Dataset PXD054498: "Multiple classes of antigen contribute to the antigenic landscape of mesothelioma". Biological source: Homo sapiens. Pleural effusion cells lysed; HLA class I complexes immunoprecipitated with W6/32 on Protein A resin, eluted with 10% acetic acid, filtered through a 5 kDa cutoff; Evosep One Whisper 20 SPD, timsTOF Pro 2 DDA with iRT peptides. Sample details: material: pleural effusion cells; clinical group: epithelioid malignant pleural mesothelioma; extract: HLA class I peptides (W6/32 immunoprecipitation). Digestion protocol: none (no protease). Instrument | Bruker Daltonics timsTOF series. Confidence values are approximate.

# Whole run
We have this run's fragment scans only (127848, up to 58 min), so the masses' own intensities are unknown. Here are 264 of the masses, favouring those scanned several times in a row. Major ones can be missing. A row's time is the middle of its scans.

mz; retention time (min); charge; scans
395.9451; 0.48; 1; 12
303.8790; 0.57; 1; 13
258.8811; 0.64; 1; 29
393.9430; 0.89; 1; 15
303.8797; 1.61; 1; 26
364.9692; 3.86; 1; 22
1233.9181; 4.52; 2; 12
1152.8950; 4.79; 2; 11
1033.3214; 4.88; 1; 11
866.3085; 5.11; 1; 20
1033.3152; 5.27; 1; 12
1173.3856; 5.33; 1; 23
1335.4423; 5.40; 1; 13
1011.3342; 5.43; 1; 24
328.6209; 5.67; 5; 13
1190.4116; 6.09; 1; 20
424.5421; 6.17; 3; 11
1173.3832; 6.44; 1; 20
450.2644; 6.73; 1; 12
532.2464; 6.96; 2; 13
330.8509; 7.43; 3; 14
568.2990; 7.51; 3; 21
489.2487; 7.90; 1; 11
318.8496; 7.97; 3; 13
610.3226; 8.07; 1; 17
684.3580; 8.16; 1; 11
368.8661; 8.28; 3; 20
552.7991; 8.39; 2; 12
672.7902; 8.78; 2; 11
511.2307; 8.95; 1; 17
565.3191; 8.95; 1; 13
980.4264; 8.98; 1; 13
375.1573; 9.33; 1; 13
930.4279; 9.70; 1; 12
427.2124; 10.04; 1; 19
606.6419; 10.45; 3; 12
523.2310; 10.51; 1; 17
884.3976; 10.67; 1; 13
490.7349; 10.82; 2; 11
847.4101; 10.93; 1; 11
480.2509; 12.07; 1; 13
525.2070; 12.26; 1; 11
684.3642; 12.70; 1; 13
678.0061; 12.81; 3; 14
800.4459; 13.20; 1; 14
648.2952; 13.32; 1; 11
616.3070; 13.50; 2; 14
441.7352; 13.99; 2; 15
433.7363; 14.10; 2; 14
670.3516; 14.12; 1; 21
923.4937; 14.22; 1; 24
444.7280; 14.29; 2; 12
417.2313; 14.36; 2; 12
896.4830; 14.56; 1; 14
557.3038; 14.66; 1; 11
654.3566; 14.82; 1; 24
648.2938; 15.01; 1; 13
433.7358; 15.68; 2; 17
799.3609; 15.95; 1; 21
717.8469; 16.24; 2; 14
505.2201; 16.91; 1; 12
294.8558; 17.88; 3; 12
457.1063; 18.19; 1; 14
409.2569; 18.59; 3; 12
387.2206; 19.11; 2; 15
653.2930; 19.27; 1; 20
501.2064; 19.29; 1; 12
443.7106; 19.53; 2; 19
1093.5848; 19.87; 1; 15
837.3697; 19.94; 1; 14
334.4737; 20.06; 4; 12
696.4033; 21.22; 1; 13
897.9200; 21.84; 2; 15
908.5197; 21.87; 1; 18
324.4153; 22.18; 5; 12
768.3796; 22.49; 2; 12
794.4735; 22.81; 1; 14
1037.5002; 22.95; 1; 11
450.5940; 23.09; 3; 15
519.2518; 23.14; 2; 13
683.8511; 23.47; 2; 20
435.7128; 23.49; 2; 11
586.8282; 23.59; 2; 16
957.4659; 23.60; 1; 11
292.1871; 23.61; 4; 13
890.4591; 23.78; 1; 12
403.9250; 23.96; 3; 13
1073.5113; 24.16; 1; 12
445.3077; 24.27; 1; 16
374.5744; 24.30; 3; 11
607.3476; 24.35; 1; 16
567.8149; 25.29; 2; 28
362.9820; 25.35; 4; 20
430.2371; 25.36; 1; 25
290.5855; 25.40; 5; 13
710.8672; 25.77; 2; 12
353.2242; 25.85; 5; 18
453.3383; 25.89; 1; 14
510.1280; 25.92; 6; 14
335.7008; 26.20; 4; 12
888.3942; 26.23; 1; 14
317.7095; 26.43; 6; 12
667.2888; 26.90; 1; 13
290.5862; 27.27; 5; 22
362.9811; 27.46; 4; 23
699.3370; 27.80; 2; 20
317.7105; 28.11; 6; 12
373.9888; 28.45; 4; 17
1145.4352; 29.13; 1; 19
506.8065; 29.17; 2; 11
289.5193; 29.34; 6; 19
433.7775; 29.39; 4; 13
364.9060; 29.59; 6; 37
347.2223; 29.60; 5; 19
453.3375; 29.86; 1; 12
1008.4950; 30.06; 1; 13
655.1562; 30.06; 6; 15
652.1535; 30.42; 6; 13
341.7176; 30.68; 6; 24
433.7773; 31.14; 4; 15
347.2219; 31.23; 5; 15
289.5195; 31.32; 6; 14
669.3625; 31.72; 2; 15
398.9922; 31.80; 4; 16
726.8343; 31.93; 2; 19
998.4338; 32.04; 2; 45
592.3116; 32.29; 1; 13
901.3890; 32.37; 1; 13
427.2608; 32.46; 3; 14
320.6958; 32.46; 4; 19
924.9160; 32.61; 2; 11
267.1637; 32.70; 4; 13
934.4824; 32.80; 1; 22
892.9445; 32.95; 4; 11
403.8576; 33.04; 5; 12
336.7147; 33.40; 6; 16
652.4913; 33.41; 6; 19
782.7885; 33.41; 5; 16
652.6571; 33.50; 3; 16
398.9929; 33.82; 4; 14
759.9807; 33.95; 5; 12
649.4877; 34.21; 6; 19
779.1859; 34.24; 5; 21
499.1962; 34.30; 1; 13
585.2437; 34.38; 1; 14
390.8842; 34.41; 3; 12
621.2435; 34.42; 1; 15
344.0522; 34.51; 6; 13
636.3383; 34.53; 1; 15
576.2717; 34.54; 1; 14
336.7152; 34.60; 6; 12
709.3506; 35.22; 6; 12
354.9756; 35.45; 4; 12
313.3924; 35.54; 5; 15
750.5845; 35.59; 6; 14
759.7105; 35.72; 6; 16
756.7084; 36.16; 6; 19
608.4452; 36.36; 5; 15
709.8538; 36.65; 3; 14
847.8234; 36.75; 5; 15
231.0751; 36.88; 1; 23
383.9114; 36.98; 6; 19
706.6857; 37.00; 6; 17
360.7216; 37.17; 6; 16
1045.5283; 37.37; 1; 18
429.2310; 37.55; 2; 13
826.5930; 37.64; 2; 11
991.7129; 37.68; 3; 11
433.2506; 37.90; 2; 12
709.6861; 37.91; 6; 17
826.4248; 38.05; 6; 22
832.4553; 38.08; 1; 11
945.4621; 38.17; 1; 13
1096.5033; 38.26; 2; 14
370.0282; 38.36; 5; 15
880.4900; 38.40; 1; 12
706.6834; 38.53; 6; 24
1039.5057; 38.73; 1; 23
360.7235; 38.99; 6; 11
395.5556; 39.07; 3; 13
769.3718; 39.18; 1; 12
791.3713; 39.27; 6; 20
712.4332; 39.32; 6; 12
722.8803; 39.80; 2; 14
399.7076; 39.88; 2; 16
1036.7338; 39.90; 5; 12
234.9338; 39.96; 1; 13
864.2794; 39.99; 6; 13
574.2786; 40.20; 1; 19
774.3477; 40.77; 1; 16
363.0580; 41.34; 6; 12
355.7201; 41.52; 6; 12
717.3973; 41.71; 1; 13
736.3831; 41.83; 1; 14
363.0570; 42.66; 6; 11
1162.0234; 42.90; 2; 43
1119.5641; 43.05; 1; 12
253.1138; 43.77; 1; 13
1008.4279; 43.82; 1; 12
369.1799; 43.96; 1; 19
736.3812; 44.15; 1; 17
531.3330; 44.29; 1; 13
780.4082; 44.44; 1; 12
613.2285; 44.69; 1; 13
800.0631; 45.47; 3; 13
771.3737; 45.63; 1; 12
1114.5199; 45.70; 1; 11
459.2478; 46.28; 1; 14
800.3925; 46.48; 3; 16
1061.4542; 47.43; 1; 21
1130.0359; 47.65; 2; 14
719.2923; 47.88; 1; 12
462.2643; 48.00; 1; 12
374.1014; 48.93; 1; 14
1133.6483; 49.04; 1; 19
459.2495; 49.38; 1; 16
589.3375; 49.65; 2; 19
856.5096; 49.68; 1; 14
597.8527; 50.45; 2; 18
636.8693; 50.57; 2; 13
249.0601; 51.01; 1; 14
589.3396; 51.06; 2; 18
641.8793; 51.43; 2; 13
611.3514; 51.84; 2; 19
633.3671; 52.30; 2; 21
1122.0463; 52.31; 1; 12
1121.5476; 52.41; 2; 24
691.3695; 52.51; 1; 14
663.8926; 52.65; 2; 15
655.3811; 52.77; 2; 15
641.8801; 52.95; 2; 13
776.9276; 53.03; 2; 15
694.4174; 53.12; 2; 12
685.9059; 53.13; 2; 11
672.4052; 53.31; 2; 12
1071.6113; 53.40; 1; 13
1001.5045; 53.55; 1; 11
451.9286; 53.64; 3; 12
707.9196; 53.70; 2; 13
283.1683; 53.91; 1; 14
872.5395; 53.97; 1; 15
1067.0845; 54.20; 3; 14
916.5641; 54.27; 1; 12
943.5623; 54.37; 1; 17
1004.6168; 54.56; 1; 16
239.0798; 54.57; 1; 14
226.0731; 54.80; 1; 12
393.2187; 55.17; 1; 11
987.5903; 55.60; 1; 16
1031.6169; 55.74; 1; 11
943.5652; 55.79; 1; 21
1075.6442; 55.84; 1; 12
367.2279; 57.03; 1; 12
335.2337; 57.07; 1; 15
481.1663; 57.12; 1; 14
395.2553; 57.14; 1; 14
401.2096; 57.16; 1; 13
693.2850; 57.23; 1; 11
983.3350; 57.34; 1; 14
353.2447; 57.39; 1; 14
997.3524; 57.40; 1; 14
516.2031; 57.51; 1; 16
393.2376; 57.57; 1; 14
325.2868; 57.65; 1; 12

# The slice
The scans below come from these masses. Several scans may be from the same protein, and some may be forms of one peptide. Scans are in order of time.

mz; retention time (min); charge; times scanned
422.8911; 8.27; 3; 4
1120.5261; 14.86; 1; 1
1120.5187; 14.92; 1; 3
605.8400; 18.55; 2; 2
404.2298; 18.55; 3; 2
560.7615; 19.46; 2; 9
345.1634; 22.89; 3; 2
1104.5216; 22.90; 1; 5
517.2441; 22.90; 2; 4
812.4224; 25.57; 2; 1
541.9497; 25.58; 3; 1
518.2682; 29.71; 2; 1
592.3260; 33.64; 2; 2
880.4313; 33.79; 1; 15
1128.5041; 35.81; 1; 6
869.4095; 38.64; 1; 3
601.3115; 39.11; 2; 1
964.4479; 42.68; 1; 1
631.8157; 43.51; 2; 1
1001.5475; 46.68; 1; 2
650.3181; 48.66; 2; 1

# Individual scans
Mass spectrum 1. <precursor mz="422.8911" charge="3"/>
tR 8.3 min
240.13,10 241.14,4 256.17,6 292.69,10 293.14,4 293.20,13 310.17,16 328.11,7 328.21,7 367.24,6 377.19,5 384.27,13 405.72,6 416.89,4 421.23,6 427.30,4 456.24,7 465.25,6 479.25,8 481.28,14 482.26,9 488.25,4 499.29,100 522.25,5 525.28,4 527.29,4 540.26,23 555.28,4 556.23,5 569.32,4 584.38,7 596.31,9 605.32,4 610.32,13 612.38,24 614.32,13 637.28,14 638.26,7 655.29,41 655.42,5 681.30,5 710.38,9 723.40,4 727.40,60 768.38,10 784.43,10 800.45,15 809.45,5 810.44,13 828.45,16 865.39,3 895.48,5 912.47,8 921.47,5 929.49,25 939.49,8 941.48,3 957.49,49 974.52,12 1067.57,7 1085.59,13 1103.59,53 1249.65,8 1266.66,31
What each peak is:
* 310.17 = y2 +KY
* 540.26 = y4 +TE
* 655.29 = y5 +D
* 768.38 = y6 +L
* 256.17 = b2 +RV
* 384.27 = b3 +K
* 499.29 = b4 +D
* 612.38 = b5 +L
* 727.40 = b6 +D
* 828.45 = b7 +T
* 957.49 = b8 +E
* 479.25 = b8 2+
* 1085.59 = b9 +K
* 293.14 = y2-NH3
* 522.25 = y4-H2O
* 637.28 = y5-H2O
* 638.26 = y5-NH3
* 865.39 = y7-H2O
* 367.24 = b3-NH3
* 481.28 = b4-H2O
* 482.26 = b4-NH3
* 241.14 = b4-H2O 2+
* 710.38 = b6-NH3
* 810.44 = b7-H2O
* 405.72 = b7-H2O 2+
* 939.49 = b8-H2O
* 1067.57 = b9-H2O
* 584.38 = a5
* 800.45 = a7
* 929.49 = a8
* 416.89 = precursor-H2O 3+
* 1266.66 = precursor
Rank 1: RVKDLDTEKY (confident)
From: Plexin-D1 (PLXND1, Q9Y4D7)

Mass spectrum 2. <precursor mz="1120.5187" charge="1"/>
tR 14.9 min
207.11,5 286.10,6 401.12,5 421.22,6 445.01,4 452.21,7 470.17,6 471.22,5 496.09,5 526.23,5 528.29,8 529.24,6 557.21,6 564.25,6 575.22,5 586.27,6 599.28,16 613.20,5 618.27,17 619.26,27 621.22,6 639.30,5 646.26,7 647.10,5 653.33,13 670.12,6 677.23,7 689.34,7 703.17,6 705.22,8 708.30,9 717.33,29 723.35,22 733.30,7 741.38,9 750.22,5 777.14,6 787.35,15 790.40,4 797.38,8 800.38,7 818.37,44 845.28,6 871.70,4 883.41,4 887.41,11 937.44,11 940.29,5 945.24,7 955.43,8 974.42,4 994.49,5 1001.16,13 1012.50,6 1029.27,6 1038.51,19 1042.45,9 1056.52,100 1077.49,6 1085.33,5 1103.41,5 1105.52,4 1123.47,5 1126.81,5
What each peak is:
* 787.35 = y6
* 471.22 = b4
* 618.27 = b5 +M(+15.99)
* 717.33 = b6 +V
* 818.37 = b7 +T
* 955.43 = b8 +H
* 723.35 = y6-CH4SO
* 653.33 = b6-CH4SO
* 800.38 = b7-H2O
* 207.11 = a2
* 689.34 = a6
* 1056.52 = precursor-CH4SO
Rank 1: AYVHM(+15.99)VTHF (confident)
From: Bax inhibitor 1 (TMBIM6, P55061)

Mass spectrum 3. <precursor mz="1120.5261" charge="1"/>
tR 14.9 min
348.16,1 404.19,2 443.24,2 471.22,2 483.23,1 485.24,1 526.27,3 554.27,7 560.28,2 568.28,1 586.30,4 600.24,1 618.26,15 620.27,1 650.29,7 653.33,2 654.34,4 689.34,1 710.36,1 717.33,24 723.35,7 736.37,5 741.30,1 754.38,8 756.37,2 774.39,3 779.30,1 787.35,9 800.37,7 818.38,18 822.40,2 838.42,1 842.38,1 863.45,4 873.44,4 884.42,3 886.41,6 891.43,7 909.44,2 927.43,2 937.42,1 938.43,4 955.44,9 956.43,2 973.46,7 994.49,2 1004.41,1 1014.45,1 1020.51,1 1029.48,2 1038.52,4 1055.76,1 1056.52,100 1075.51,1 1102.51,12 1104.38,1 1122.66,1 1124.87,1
The same precursor as scan 2 and at about the same time. Shared peaks include that scan's b5, b6, b7, b8 and y6.
What each peak is:
* 404.19 = y3 +THF
* 650.29 = y5 +M(+15.99)V
* 787.35 = y6 +H
* 886.41 = y7 +V
* 618.26 = b5
* 717.33 = b6 +V
* 818.38 = b7 +T
* 955.44 = b8 +H
* 485.24 = y4-H2O
* 586.30 = y5-CH4SO
* 723.35 = y6-CH4SO
* 554.27 = b5-CH4SO
* 653.33 = b6-CH4SO
* 754.38 = b7-CH4SO
* 800.37 = b7-H2O
* 891.43 = b8-CH4SO
* 937.42 = b8-H2O
* 689.34 = a6
* 927.43 = a8
* 1056.52 = precursor-CH4SO
* 1102.51 = precursor-H2O
* 348.16 = int(M(+15.99)VT)
* 483.23 = int(VHM(+15.99)V)
* 956.43 = b8 iso1
Rank 1: AYVHM(+15.99)VTHF (confident)
From: Bax inhibitor 1 (TMBIM6, P55061)

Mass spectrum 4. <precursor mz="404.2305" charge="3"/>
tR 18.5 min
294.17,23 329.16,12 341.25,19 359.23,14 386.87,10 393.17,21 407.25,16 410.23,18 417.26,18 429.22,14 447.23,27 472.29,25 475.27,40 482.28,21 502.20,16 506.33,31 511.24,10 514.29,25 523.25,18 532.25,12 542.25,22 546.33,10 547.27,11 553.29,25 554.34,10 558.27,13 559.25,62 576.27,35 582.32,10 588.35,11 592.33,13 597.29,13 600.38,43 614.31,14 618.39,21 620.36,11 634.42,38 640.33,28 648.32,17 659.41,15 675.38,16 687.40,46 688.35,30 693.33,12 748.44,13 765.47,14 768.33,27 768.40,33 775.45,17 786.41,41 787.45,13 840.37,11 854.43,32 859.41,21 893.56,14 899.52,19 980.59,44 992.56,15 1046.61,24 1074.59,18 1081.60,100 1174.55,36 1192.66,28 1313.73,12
What each peak is:
* 294.17 = y2 +KF
* 407.25 = y3 +L
* 506.33 = y4 +V
* 634.42 = y5 +K
* 765.47 = y6 +M
* 893.56 = y7 +K
* 980.59 = y8 +S
* 1081.60 = y9 +T
* 748.44 = y6-NH3
* 482.28 = y8-NH3 2+
* 559.25 = b5-H2O
* 688.35 = b6-NH3
* 786.41 = b7-H2O
* 899.52 = b8-H2O
* 514.29 = b9-H2O 2+
* 341.25 = int(KVL)
* 472.29 = int(MKVL)
* 475.27 = int(SKMK)
Rank 1: ETSKMKVLKF (confident)
From: Melanoma-associated antigen D2 (MAGED2, Q9UNF1) (or a close relative)

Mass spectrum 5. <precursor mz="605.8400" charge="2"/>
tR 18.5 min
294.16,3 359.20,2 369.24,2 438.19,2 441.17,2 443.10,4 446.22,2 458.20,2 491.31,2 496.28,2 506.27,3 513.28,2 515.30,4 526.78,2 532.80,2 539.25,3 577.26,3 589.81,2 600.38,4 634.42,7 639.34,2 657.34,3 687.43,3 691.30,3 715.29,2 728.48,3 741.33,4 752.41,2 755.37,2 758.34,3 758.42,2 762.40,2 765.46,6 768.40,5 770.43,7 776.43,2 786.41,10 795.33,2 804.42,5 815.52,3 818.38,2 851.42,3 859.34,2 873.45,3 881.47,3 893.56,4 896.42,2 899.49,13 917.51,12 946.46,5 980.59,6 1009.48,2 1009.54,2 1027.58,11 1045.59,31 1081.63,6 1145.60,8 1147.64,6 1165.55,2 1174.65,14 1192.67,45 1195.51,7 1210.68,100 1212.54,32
The same neutral mass as scan 4, in a different charge state and at about the same time. Recurring here: that scan's y5, y6, y7 and y8.
What each peak is:
* 634.42 = y5
* 765.46 = y6 +M
* 893.56 = y7 +K
* 980.59 = y8 +S
* 1081.63 = y9 +T
* 446.22 = b4
* 577.26 = b5 +M
* 804.42 = b7 +KV
* 917.51 = b8 +L
* 1045.59 = b9 +K
* 532.80 = y9-NH3 2+
* 786.41 = b7-H2O
* 899.49 = b8-H2O
* 1027.58 = b9-H2O
* 776.43 = a7
* 1210.68 = precursor
Rank 1: ETSKMKVLKF (confident)
From: Melanoma-associated antigen D2 (MAGED2, Q9UNF1) (or a close relative)

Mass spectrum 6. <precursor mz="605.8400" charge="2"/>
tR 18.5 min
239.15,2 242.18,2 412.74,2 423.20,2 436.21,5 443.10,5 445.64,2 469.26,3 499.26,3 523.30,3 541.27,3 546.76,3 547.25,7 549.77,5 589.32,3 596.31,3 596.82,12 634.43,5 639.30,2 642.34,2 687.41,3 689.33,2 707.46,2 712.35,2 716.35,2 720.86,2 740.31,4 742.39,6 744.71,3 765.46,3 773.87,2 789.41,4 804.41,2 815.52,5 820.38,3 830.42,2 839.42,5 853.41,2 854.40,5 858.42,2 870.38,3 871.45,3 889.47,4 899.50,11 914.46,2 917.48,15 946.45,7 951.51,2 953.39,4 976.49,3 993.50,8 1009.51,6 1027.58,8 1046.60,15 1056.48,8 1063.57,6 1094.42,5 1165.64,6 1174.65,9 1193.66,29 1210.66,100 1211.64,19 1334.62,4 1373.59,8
What each peak is:
* 634.43 = y5
* 765.46 = y6 +M
* 804.41 = b7
* 917.48 = b8 +L
* 523.30 = b9 2+ +K
* 899.50 = b8-H2O
* 1027.58 = b9-H2O
* 596.82 = precursor-H2O 2+
* 1210.66 = precursor
Rank 1: ETSKMKVLKF (probable)
From: Melanoma-associated antigen D2 (MAGED2, Q9UNF1) (or a close relative)

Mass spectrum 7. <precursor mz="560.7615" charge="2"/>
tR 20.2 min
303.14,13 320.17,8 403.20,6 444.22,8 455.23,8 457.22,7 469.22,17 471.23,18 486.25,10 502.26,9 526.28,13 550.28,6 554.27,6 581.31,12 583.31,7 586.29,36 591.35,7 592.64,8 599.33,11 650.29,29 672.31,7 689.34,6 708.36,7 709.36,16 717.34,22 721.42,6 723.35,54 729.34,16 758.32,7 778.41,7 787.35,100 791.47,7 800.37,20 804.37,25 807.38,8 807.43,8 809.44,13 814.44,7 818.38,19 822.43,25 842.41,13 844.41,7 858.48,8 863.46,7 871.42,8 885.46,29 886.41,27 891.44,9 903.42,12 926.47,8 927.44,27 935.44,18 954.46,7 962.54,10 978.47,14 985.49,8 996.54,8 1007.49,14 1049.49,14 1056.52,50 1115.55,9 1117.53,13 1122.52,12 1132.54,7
Same neutral mass as scan 2, in a different charge state, but 5 min later. Recurring here: scan 2's b4, b6, b7 and y6.
What each peak is:
* 303.14 = y2 +HF
* 650.29 = y5 +M(+15.99)VT
* 787.35 = y6 +H
* 886.41 = y7 +V
* 1049.49 = y8 +Y
* 471.23 = b4
* 717.34 = b6 +M(+15.99)V
* 818.38 = b7 +T
* 586.29 = y5-CH4SO
* 723.35 = y6-CH4SO
* 822.43 = y7-CH4SO
* 985.49 = y8-CH4SO
* 554.27 = b5-CH4SO
* 800.37 = b7-H2O
* 891.44 = b8-CH4SO
* 469.22 = b8-H2O 2+
* 689.34 = a6
Rank 1: AYVHM(+15.99)VTHF (confident)
From: Bax inhibitor 1 (TMBIM6, P55061)

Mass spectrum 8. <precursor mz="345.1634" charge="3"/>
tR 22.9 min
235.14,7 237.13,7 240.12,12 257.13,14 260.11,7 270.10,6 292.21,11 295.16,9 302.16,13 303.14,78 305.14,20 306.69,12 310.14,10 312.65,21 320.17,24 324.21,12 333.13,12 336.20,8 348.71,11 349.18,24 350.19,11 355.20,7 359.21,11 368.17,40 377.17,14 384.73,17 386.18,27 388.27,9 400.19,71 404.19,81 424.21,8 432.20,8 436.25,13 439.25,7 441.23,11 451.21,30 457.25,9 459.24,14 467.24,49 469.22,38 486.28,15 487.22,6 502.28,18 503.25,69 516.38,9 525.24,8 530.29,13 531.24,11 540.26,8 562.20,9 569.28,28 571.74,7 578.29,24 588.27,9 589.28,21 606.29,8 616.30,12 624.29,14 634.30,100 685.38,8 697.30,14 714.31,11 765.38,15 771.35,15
What each peak is:
* 303.14 = y2 +HF
* 404.19 = y3 +T
* 503.25 = y4 +V
* 634.30 = y5 +M
* 771.35 = y6 +H
* 386.18 = y6 2+
* 400.19 = b3 +YVH
* 531.24 = b4 +M
* 616.30 = y5-H2O
* 377.17 = y6-H2O 2+
* 235.14 = a2
* 368.17 = int(VHM)
* 467.24 = int(VHMV)
* 469.22 = int(HMVT)
Rank 1: YVHMVTHF (confident)
From: Bax inhibitor 1 (TMBIM6, P55061)

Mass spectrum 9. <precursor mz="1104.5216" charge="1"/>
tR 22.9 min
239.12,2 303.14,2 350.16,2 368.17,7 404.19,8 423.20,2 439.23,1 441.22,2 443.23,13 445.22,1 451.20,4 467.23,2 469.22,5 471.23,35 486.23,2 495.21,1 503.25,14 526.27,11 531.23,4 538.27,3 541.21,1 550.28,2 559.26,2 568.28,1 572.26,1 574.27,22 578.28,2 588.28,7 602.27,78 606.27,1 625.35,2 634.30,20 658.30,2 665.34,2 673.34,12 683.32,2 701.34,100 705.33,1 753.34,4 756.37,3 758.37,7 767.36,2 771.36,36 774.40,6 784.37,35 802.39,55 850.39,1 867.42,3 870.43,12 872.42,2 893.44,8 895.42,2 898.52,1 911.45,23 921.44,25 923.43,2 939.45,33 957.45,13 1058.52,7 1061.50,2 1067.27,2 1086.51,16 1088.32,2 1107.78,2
Compared with scan 7, this peptide measures about 15.99 Da lighter. The peaks in common include scan 7's b4 and y2. Moved by the same mass: scan 7's b6 to 701.34, b7 to 802.39, y5 to 634.30, y6 to 771.36, y7 to 870.43.
What each peak is:
* 303.14 = y2 +HF
* 404.19 = y3 +T
* 503.25 = y4 +V
* 634.30 = y5 +M
* 771.36 = y6 +H
* 870.43 = y7 +V
* 471.23 = b4
* 602.27 = b5 +M
* 701.34 = b6 +V
* 802.39 = b7 +T
* 939.45 = b8 +H
* 753.34 = y6-H2O
* 683.32 = b6-H2O
* 784.37 = b7-H2O
* 921.44 = b8-H2O
* 443.23 = a4
* 574.27 = a5
* 673.34 = a6
* 774.40 = a7
* 911.45 = a8
* 1086.51 = precursor-H2O
* 368.17 = int(VHM)
* 469.22 = int(HMVT)
* 531.23 = int(YVHM)
Rank 1: AYVHMVTHF (confident)
From: Bax inhibitor 1 (TMBIM6, P55061)

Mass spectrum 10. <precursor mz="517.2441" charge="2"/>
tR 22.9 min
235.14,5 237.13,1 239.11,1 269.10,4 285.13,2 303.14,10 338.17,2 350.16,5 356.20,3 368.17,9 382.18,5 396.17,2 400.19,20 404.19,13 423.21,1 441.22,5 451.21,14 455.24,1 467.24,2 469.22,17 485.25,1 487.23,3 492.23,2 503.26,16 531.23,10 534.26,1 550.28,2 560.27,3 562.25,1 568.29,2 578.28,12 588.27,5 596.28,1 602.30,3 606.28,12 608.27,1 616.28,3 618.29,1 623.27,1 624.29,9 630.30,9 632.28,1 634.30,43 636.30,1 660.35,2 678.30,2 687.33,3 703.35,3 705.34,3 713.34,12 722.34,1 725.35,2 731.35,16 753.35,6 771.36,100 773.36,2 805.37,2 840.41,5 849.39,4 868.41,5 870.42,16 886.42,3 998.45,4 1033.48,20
Same neutral mass as scan 8, at another charge and at about the same time. The peaks in common include scan 8's b3, b4, y2, y3, y4, y5 and y6.
What each peak is:
* 303.14 = y2 +HF
* 404.19 = y3 +T
* 503.26 = y4 +V
* 634.30 = y5 +M
* 771.36 = y6 +H
* 870.42 = y7 +V
* 400.19 = b3 +YVH
* 531.23 = b4 +M
* 630.30 = b5 +V
* 731.35 = b6 +T
* 868.41 = b7 +H
* 285.13 = y2-H2O
* 485.25 = y4-H2O
* 616.28 = y5-H2O
* 753.35 = y6-H2O
* 382.18 = b3-H2O
* 713.34 = b6-H2O
* 235.14 = a2
* 602.30 = a5
* 703.35 = a6
* 840.41 = a7
* 1033.48 = precursor
* 237.13 = int(VH)
* 239.11 = int(TH)
* 269.10 = int(HM)
* 338.17 = int(VTH)
* 368.17 = int(VHM)
* 467.24 = int(VHMV)
* 469.22 = int(HMVT)
Rank 1: YVHMVTHF (confident)
From: Bax inhibitor 1 (TMBIM6, P55061)

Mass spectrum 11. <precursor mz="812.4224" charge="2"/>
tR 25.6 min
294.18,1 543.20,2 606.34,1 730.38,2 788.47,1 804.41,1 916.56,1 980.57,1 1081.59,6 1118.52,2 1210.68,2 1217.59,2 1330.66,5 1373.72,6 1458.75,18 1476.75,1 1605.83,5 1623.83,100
Relative to scan 5, this peptide measures about 413.16 Da heavier. Shared peaks include scan 5's y8. Moved by the same mass: scan 5's b7 to 1217.59 (b10 here), b8 to 1330.66 (b11 here), b9 to 1458.75 (b12 here).
What each peak is:
* 294.18 = y2 +KF
* 980.57 = y8
* 1210.68 = y10 +ET
* 1373.72 = y11 +Y
* 543.20 = b4
* 1118.52 = b9
* 1217.59 = b10 +V
* 1330.66 = b11 +L
* 1458.75 = b12 +K
* 1623.83 = precursor
Rank 1: SYYETSKMKVLKF (confident)
From: Melanoma-associated antigen D2 (MAGED2, Q9UNF1)

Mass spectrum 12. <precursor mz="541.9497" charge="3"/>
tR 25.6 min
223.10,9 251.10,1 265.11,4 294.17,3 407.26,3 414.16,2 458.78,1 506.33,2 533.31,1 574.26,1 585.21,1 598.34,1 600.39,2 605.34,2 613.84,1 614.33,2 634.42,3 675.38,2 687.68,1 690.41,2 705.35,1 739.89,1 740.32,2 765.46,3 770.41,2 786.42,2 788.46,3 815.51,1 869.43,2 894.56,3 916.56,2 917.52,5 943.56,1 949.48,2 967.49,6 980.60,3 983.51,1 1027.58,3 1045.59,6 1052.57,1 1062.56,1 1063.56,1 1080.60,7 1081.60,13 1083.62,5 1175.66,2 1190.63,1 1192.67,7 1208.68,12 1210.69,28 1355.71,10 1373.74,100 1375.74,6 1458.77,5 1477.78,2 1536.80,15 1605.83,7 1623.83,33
Same neutral mass as scan 11, at another charge and at about the same time. Shared peaks include that scan's b12, y2, y10 and y11.
What each peak is:
* 294.17 = y2 +KF
* 407.26 = y3 +L
* 506.33 = y4 +V
* 634.42 = y5 +K
* 765.46 = y6 +M
* 980.60 = y8 +SK
* 1081.60 = y9 +T
* 1210.69 = y10 +E
* 1373.74 = y11 +Y
* 1536.80 = y12 +Y
* 251.10 = b2 +SY
* 414.16 = b3 +Y
* 1458.77 = b12
* 1192.67 = y10-H2O
* 1355.71 = y11-H2O
* 223.10 = a2
* 1623.83 = precursor
Rank 1: SYYETSKMKVLKF (confident)
From: Melanoma-associated antigen D2 (MAGED2, Q9UNF1)

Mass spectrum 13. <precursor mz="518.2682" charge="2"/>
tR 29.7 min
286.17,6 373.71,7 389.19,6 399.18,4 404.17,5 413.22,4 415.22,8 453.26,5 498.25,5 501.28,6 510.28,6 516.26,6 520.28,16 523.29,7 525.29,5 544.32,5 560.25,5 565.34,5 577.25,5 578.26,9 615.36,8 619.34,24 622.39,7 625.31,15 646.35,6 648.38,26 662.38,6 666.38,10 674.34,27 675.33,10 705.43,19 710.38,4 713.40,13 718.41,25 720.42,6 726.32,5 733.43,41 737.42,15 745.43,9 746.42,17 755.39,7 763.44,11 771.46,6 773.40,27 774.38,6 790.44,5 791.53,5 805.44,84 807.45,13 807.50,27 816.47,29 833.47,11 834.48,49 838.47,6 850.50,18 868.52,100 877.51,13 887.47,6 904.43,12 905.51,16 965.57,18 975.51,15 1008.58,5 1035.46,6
What each peak is:
* 520.28 = y4
* 619.34 = y5 +V
* 718.41 = y6 +V
* 805.44 = y7 +S
* 516.26 = b5
* 773.40 = b7 +EK
* 904.43 = b8 +M
* 399.18 = b4-H2O
* 498.25 = b5-H2O
* 755.39 = b7-H2O
* 286.17 = int(SVV)
* 389.19 = int(EKM)
* 415.22 = int(ESVV)
Rank 1: TESVVEKML (confident)
From: Plexin-D1 (PLXND1, Q9Y4D7)
Likely interfering peptide: APPRTPLTAL (2+), giving b5 523.29, y6 615.36, b7 733.43, y7 771.46, b8 834.48, y8 868.52, b9 905.51, y9 965.57

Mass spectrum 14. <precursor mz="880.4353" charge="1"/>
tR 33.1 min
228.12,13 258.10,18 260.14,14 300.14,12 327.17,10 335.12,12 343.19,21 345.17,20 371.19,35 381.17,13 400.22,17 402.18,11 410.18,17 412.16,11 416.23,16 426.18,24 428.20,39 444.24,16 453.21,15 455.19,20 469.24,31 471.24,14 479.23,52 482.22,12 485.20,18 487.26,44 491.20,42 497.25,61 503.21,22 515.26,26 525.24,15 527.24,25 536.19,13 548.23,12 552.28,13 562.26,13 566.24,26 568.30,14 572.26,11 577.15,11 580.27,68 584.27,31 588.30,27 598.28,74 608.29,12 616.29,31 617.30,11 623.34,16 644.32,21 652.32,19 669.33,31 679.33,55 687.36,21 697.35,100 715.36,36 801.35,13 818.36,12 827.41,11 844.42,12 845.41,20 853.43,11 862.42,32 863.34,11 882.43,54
What each peak is:
* 623.34 = y6
* 258.10 = b3 +AEG
* 371.19 = b4 +I
* 428.20 = b5 +G
* 515.26 = b6 +S
* 616.29 = b7 +T
* 715.36 = b8 +V
* 410.18 = b5-H2O
* 497.25 = b6-H2O
* 598.28 = b7-H2O
* 697.35 = b8-H2O
* 400.22 = a5
* 588.30 = a7
* 687.36 = a8
* 862.42 = precursor-H2O
Rank 1: AEGIGSTVF (confident)
From: BTB/POZ domain-containing protein 10 (BTBD10, Q9BSF8)

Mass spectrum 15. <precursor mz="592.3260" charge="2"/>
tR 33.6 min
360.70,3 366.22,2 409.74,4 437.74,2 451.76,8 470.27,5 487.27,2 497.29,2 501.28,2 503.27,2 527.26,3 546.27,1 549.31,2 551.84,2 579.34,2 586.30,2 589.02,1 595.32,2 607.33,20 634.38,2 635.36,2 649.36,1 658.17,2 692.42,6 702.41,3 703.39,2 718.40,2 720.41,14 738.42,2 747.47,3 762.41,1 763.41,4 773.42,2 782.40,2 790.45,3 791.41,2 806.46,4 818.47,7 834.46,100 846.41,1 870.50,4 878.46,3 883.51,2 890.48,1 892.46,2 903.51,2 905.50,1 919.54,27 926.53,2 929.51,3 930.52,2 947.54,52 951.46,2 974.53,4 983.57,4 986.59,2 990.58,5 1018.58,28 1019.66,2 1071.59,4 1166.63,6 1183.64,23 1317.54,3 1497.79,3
What each peak is:
* 870.50 = y7
* 983.57 = y8 +L
* 470.27 = b4
* 607.33 = b5 +H
* 720.41 = b6 +L
* 360.70 = b6 2+
* 834.46 = b7 +N
* 947.54 = b8 +L
* 1018.58 = b9 +A
* 703.39 = b6-NH3
* 930.52 = b8-NH3
* 501.28 = b9-NH3 2+
* 579.34 = a5
* 692.42 = a6
* 806.46 = a7
* 919.54 = a8
* 990.58 = a9
* 1183.64 = precursor
Rank 1: AELRHLNLAF (confident)
From: Transforming growth factor beta activator LRRC33 (NRROS, Q86YC3)

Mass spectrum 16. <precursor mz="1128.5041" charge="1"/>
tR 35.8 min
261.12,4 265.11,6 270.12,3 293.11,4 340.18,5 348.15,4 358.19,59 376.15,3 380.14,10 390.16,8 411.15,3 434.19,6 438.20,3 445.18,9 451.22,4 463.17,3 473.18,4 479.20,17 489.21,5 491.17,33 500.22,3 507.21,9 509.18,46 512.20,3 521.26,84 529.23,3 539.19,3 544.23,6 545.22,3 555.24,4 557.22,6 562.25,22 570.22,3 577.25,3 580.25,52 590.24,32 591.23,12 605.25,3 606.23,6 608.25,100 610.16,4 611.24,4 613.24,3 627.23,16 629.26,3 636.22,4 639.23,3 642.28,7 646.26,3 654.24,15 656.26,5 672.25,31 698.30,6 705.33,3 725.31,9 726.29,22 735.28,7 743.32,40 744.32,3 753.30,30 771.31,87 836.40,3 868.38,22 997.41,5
What each peak is:
* 358.19 = y3 +PEI
* 521.26 = y4 +Y
* 836.40 = y7 +TDV
* 293.11 = b2 +EY
* 509.18 = b4 +TD
* 608.25 = b5 +V
* 771.31 = b6 +Y
* 997.41 = b8 +PE
* 340.18 = y3-H2O
* 491.17 = b4-H2O
* 590.24 = b5-H2O
* 753.30 = b6-H2O
* 580.25 = a5
* 743.32 = a6
* 261.12 = int(YP)
* 380.14 = int(YTD)
* 390.16 = int(YPE)
* 479.20 = int(YTDV)
* 591.23 = b5-H2O iso1
* 744.32 = a6 iso1
Rank 1: EYTDVYPEI (confident)
From: Melanoma-associated antigen D2 (MAGED2, Q9UNF1) (or a close relative)

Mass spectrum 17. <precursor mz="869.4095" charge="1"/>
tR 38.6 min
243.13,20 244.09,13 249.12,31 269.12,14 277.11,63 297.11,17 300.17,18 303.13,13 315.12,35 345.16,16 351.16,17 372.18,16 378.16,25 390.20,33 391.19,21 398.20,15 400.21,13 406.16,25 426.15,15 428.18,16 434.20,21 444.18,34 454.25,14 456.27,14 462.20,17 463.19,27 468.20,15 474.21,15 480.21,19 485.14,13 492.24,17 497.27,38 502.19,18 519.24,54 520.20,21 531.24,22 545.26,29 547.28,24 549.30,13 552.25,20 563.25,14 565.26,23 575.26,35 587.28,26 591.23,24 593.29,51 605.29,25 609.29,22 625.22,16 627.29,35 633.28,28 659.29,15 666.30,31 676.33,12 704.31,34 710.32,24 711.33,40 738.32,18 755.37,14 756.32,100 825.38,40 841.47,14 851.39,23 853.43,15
What each peak is:
* 351.16 = y4
* 480.21 = y5 +E
* 593.29 = y6 +I
* 277.11 = b2 +FE
* 390.20 = b3 +I
* 519.24 = b4 +E
* 633.28 = b6 +GG
* 704.31 = b7 +A
* 462.20 = y5-H2O
* 575.26 = y6-H2O
* 249.12 = a2
* 676.33 = a7
* 851.39 = precursor-H2O
* 244.09 = int(EGG)
* 315.12 = int(EGGA)
Rank 1: FEIEGGAF (probable)
From: Transforming growth factor beta activator LRRC33 (NRROS, Q86YC3)

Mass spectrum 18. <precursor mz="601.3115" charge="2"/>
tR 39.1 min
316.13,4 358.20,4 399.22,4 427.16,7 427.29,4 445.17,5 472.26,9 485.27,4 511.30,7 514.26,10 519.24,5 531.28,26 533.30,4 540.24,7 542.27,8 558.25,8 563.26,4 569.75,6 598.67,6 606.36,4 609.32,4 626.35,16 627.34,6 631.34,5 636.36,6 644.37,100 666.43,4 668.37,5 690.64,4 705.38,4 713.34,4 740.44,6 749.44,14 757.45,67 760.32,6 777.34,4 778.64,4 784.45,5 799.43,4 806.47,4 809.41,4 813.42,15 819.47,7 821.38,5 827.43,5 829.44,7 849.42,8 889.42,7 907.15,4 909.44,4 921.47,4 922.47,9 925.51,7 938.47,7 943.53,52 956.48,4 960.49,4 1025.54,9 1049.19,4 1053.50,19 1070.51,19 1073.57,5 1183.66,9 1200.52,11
What each peak is:
* 531.28 = y4
* 644.37 = y5 +L
* 757.45 = y6 +L
* 943.53 = y7 +W
* 472.26 = y7 2+
* 445.17 = b3 +EEW
* 558.25 = b4 +L
* 827.43 = b6 +LR
* 956.48 = b7 +E
* 1070.51 = b8 +N
* 514.26 = y4-NH3
* 626.35 = y5-H2O
* 627.34 = y5-NH3
* 740.44 = y6-NH3
* 925.51 = y7-H2O
* 427.16 = b3-H2O
* 540.24 = b4-H2O
* 809.41 = b6-H2O
* 938.47 = b7-H2O
* 1053.50 = b8-NH3
* 799.43 = a6
* 316.13 = int(EW)
Rank 1: EEWLLRENI (confident)
From: Plexin-D1 (PLXND1, Q9Y4D7)

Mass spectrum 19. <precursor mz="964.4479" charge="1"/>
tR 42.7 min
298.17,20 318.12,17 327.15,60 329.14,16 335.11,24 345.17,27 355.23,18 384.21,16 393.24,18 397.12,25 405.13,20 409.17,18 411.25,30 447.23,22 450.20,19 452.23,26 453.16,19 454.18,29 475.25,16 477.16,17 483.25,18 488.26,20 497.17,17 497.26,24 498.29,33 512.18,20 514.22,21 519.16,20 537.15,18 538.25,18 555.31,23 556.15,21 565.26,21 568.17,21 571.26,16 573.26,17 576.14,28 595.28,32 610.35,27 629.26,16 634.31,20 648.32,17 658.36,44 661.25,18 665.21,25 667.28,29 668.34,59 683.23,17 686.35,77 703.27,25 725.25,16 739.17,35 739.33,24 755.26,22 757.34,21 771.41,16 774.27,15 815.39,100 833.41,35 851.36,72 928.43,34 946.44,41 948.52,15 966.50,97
What each peak is:
* 667.28 = y6
* 851.36 = y8 +PS
* 298.17 = b3 +LPS
* 411.25 = b4 +L
* 498.29 = b5 +S
* 555.31 = b6 +G
* 686.35 = b7 +M
* 815.39 = b8 +E
* 393.24 = b4-H2O
* 668.34 = b7-H2O
* 658.36 = a7
* 946.44 = precursor-H2O
* 345.17 = int(SLSG)
* 405.13 = int(SGME)
* 573.26 = int(PSLSGM)
Rank 1: LPSLSGMEM (confident)
From: Plexin-D1 (PLXND1, Q9Y4D7)

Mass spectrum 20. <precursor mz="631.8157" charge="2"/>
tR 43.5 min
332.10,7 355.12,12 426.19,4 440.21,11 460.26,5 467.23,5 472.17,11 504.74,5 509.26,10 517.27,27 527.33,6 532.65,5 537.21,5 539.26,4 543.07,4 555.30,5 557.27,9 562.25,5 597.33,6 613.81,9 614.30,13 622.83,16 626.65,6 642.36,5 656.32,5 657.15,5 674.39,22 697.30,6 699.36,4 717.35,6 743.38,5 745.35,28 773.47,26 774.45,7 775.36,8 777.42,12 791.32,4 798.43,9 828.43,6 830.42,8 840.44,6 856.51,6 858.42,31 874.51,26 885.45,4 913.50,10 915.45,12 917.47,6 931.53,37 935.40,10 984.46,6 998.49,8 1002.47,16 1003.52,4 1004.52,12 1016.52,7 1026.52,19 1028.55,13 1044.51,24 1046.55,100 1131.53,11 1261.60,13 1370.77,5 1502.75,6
What each peak is:
* 674.39 = y5
* 773.47 = y6 +V
* 874.51 = y7 +T
* 931.53 = y8 +G
* 1046.55 = y9 +D
* 332.10 = b3 +SED
* 745.35 = b7
* 858.42 = b8 +L
* 1044.51 = b9 +W
* 1131.53 = b10 +S
* 856.51 = y7-H2O
* 913.50 = y8-H2O
* 1028.55 = y9-H2O
* 472.17 = b5-H2O
* 557.27 = b10-H2O 2+
* 717.35 = a7
* 830.42 = a8
* 1016.52 = a9
Rank 1: SEDGTVRLWSL (confident)
From: Transcription initiation factor TFIID subunit 5 (TAF5, Q15542)

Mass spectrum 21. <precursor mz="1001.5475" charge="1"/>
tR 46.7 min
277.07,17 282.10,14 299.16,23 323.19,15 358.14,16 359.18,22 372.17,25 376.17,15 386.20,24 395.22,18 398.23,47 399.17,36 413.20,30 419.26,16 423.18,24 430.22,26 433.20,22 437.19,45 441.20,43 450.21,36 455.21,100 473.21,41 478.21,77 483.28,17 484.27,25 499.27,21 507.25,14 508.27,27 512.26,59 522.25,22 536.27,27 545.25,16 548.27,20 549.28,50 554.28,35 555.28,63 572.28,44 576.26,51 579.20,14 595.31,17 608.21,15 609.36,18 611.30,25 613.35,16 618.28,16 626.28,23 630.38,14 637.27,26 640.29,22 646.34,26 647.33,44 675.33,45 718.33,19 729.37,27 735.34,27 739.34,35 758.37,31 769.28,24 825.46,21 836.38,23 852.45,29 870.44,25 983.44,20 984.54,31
What each peak is:
* 630.38 = y6
* 372.17 = b3 +EEI
* 473.21 = b4 +T
* 572.28 = b5 +V
* 870.44 = b8 +GQL
* 613.35 = y6-NH3
* 455.21 = b4-H2O
* 554.28 = b5-H2O
* 611.30 = b6-H2O
* 739.34 = b7-H2O
* 852.45 = b8-H2O
* 386.20 = int(TVGQ)
* 398.23 = int(VGQL)
Rank 1: EEITVGQLI (confident)
From: Engulfment and cell motility protein 2 (ELMO2, Q96JJ3)

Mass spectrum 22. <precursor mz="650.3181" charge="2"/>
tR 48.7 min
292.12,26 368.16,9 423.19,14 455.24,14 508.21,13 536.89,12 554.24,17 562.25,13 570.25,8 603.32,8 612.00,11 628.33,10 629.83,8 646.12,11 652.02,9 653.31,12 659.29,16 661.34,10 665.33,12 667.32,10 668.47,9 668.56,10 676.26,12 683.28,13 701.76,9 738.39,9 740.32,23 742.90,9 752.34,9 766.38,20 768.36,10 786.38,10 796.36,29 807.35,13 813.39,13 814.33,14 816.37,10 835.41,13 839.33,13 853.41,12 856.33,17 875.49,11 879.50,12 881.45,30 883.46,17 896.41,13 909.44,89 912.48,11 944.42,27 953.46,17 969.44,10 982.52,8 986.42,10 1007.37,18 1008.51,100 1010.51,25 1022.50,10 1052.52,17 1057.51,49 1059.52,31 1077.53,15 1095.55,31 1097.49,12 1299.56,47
What each peak is:
* 813.39 = y7
* 944.42 = y8 +M
* 1057.51 = y9 +L
* 796.36 = b7
* 909.44 = b8 +I
* 1008.51 = b9 +V
* 1095.55 = b10 +S
* 1077.53 = b10-H2O
* 768.36 = a7
* 881.45 = a8
* 423.19 = int(DHGI)
Rank 1: LELMDHGIVSW (confident)
From: Engulfment and cell motility protein 2 (ELMO2, Q96JJ3)

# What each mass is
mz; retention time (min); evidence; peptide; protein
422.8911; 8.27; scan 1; RVKDLDTEKY; PLXND1
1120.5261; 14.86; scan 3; AYVHM(+15.99)VTHF; TMBIM6
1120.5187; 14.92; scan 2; AYVHM(+15.99)VTHF; TMBIM6
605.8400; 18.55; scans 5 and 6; ETSKMKVLKF; MAGED2 (or a close relative)
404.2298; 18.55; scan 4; ETSKMKVLKF; MAGED2 (or a close relative)
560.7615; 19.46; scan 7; AYVHM(+15.99)VTHF; TMBIM6
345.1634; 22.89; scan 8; YVHMVTHF; TMBIM6
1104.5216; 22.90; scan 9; AYVHMVTHF; TMBIM6
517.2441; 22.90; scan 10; YVHMVTHF; TMBIM6
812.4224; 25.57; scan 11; SYYETSKMKVLKF; MAGED2
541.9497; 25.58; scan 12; SYYETSKMKVLKF; MAGED2
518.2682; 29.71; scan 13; TESVVEKML; PLXND1
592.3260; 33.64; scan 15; AELRHLNLAF; NRROS
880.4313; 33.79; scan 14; AEGIGSTVF; BTBD10
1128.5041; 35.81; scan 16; EYTDVYPEI; MAGED2 (or a close relative)
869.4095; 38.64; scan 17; FEIEGGAF; NRROS
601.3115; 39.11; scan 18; EEWLLRENI; PLXND1
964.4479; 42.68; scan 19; LPSLSGMEM; PLXND1
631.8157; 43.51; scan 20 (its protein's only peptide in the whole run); SEDGTVRLWSL; TAF5 (rests on one peptide)
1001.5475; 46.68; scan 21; EEITVGQLI; ELMO2
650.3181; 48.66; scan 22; LELMDHGIVSW; ELMO2

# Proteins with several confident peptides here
- Scans 1, 13, 18 and 19: 4 peptides of Plexin-D1 (PLXND1, Q9Y4D7). These scans cover residues 627-635, 1486-1494, 1543-1551 and 1664-1673 of its 1925 residues.
- Scans 2, 3, 7, 8, 9 and 10: 2 peptides of Bax inhibitor 1 (TMBIM6, P55061). These scans cover residues 45-53 of its 237 residues.
- Scans 4, 5, 6, 11, 12 and 16: 3 peptides of Melanoma-associated antigen D2 (MAGED2, Q9UNF1). These scans cover residues 312-320 and 447-459 of its 606 residues. 2 of the peptides could also come from a close relative.
- Scans 15 and 17: 2 peptides of Transforming growth factor beta activator LRRC33 (NRROS, Q86YC3). These scans cover residues 194-201 and 205-214 of its 692 residues.
- Scans 21 and 22: 2 peptides of Engulfment and cell motility protein 2 (ELMO2, Q96JJ3). These scans cover residues 155-165 and 213-221 of its 720 residues.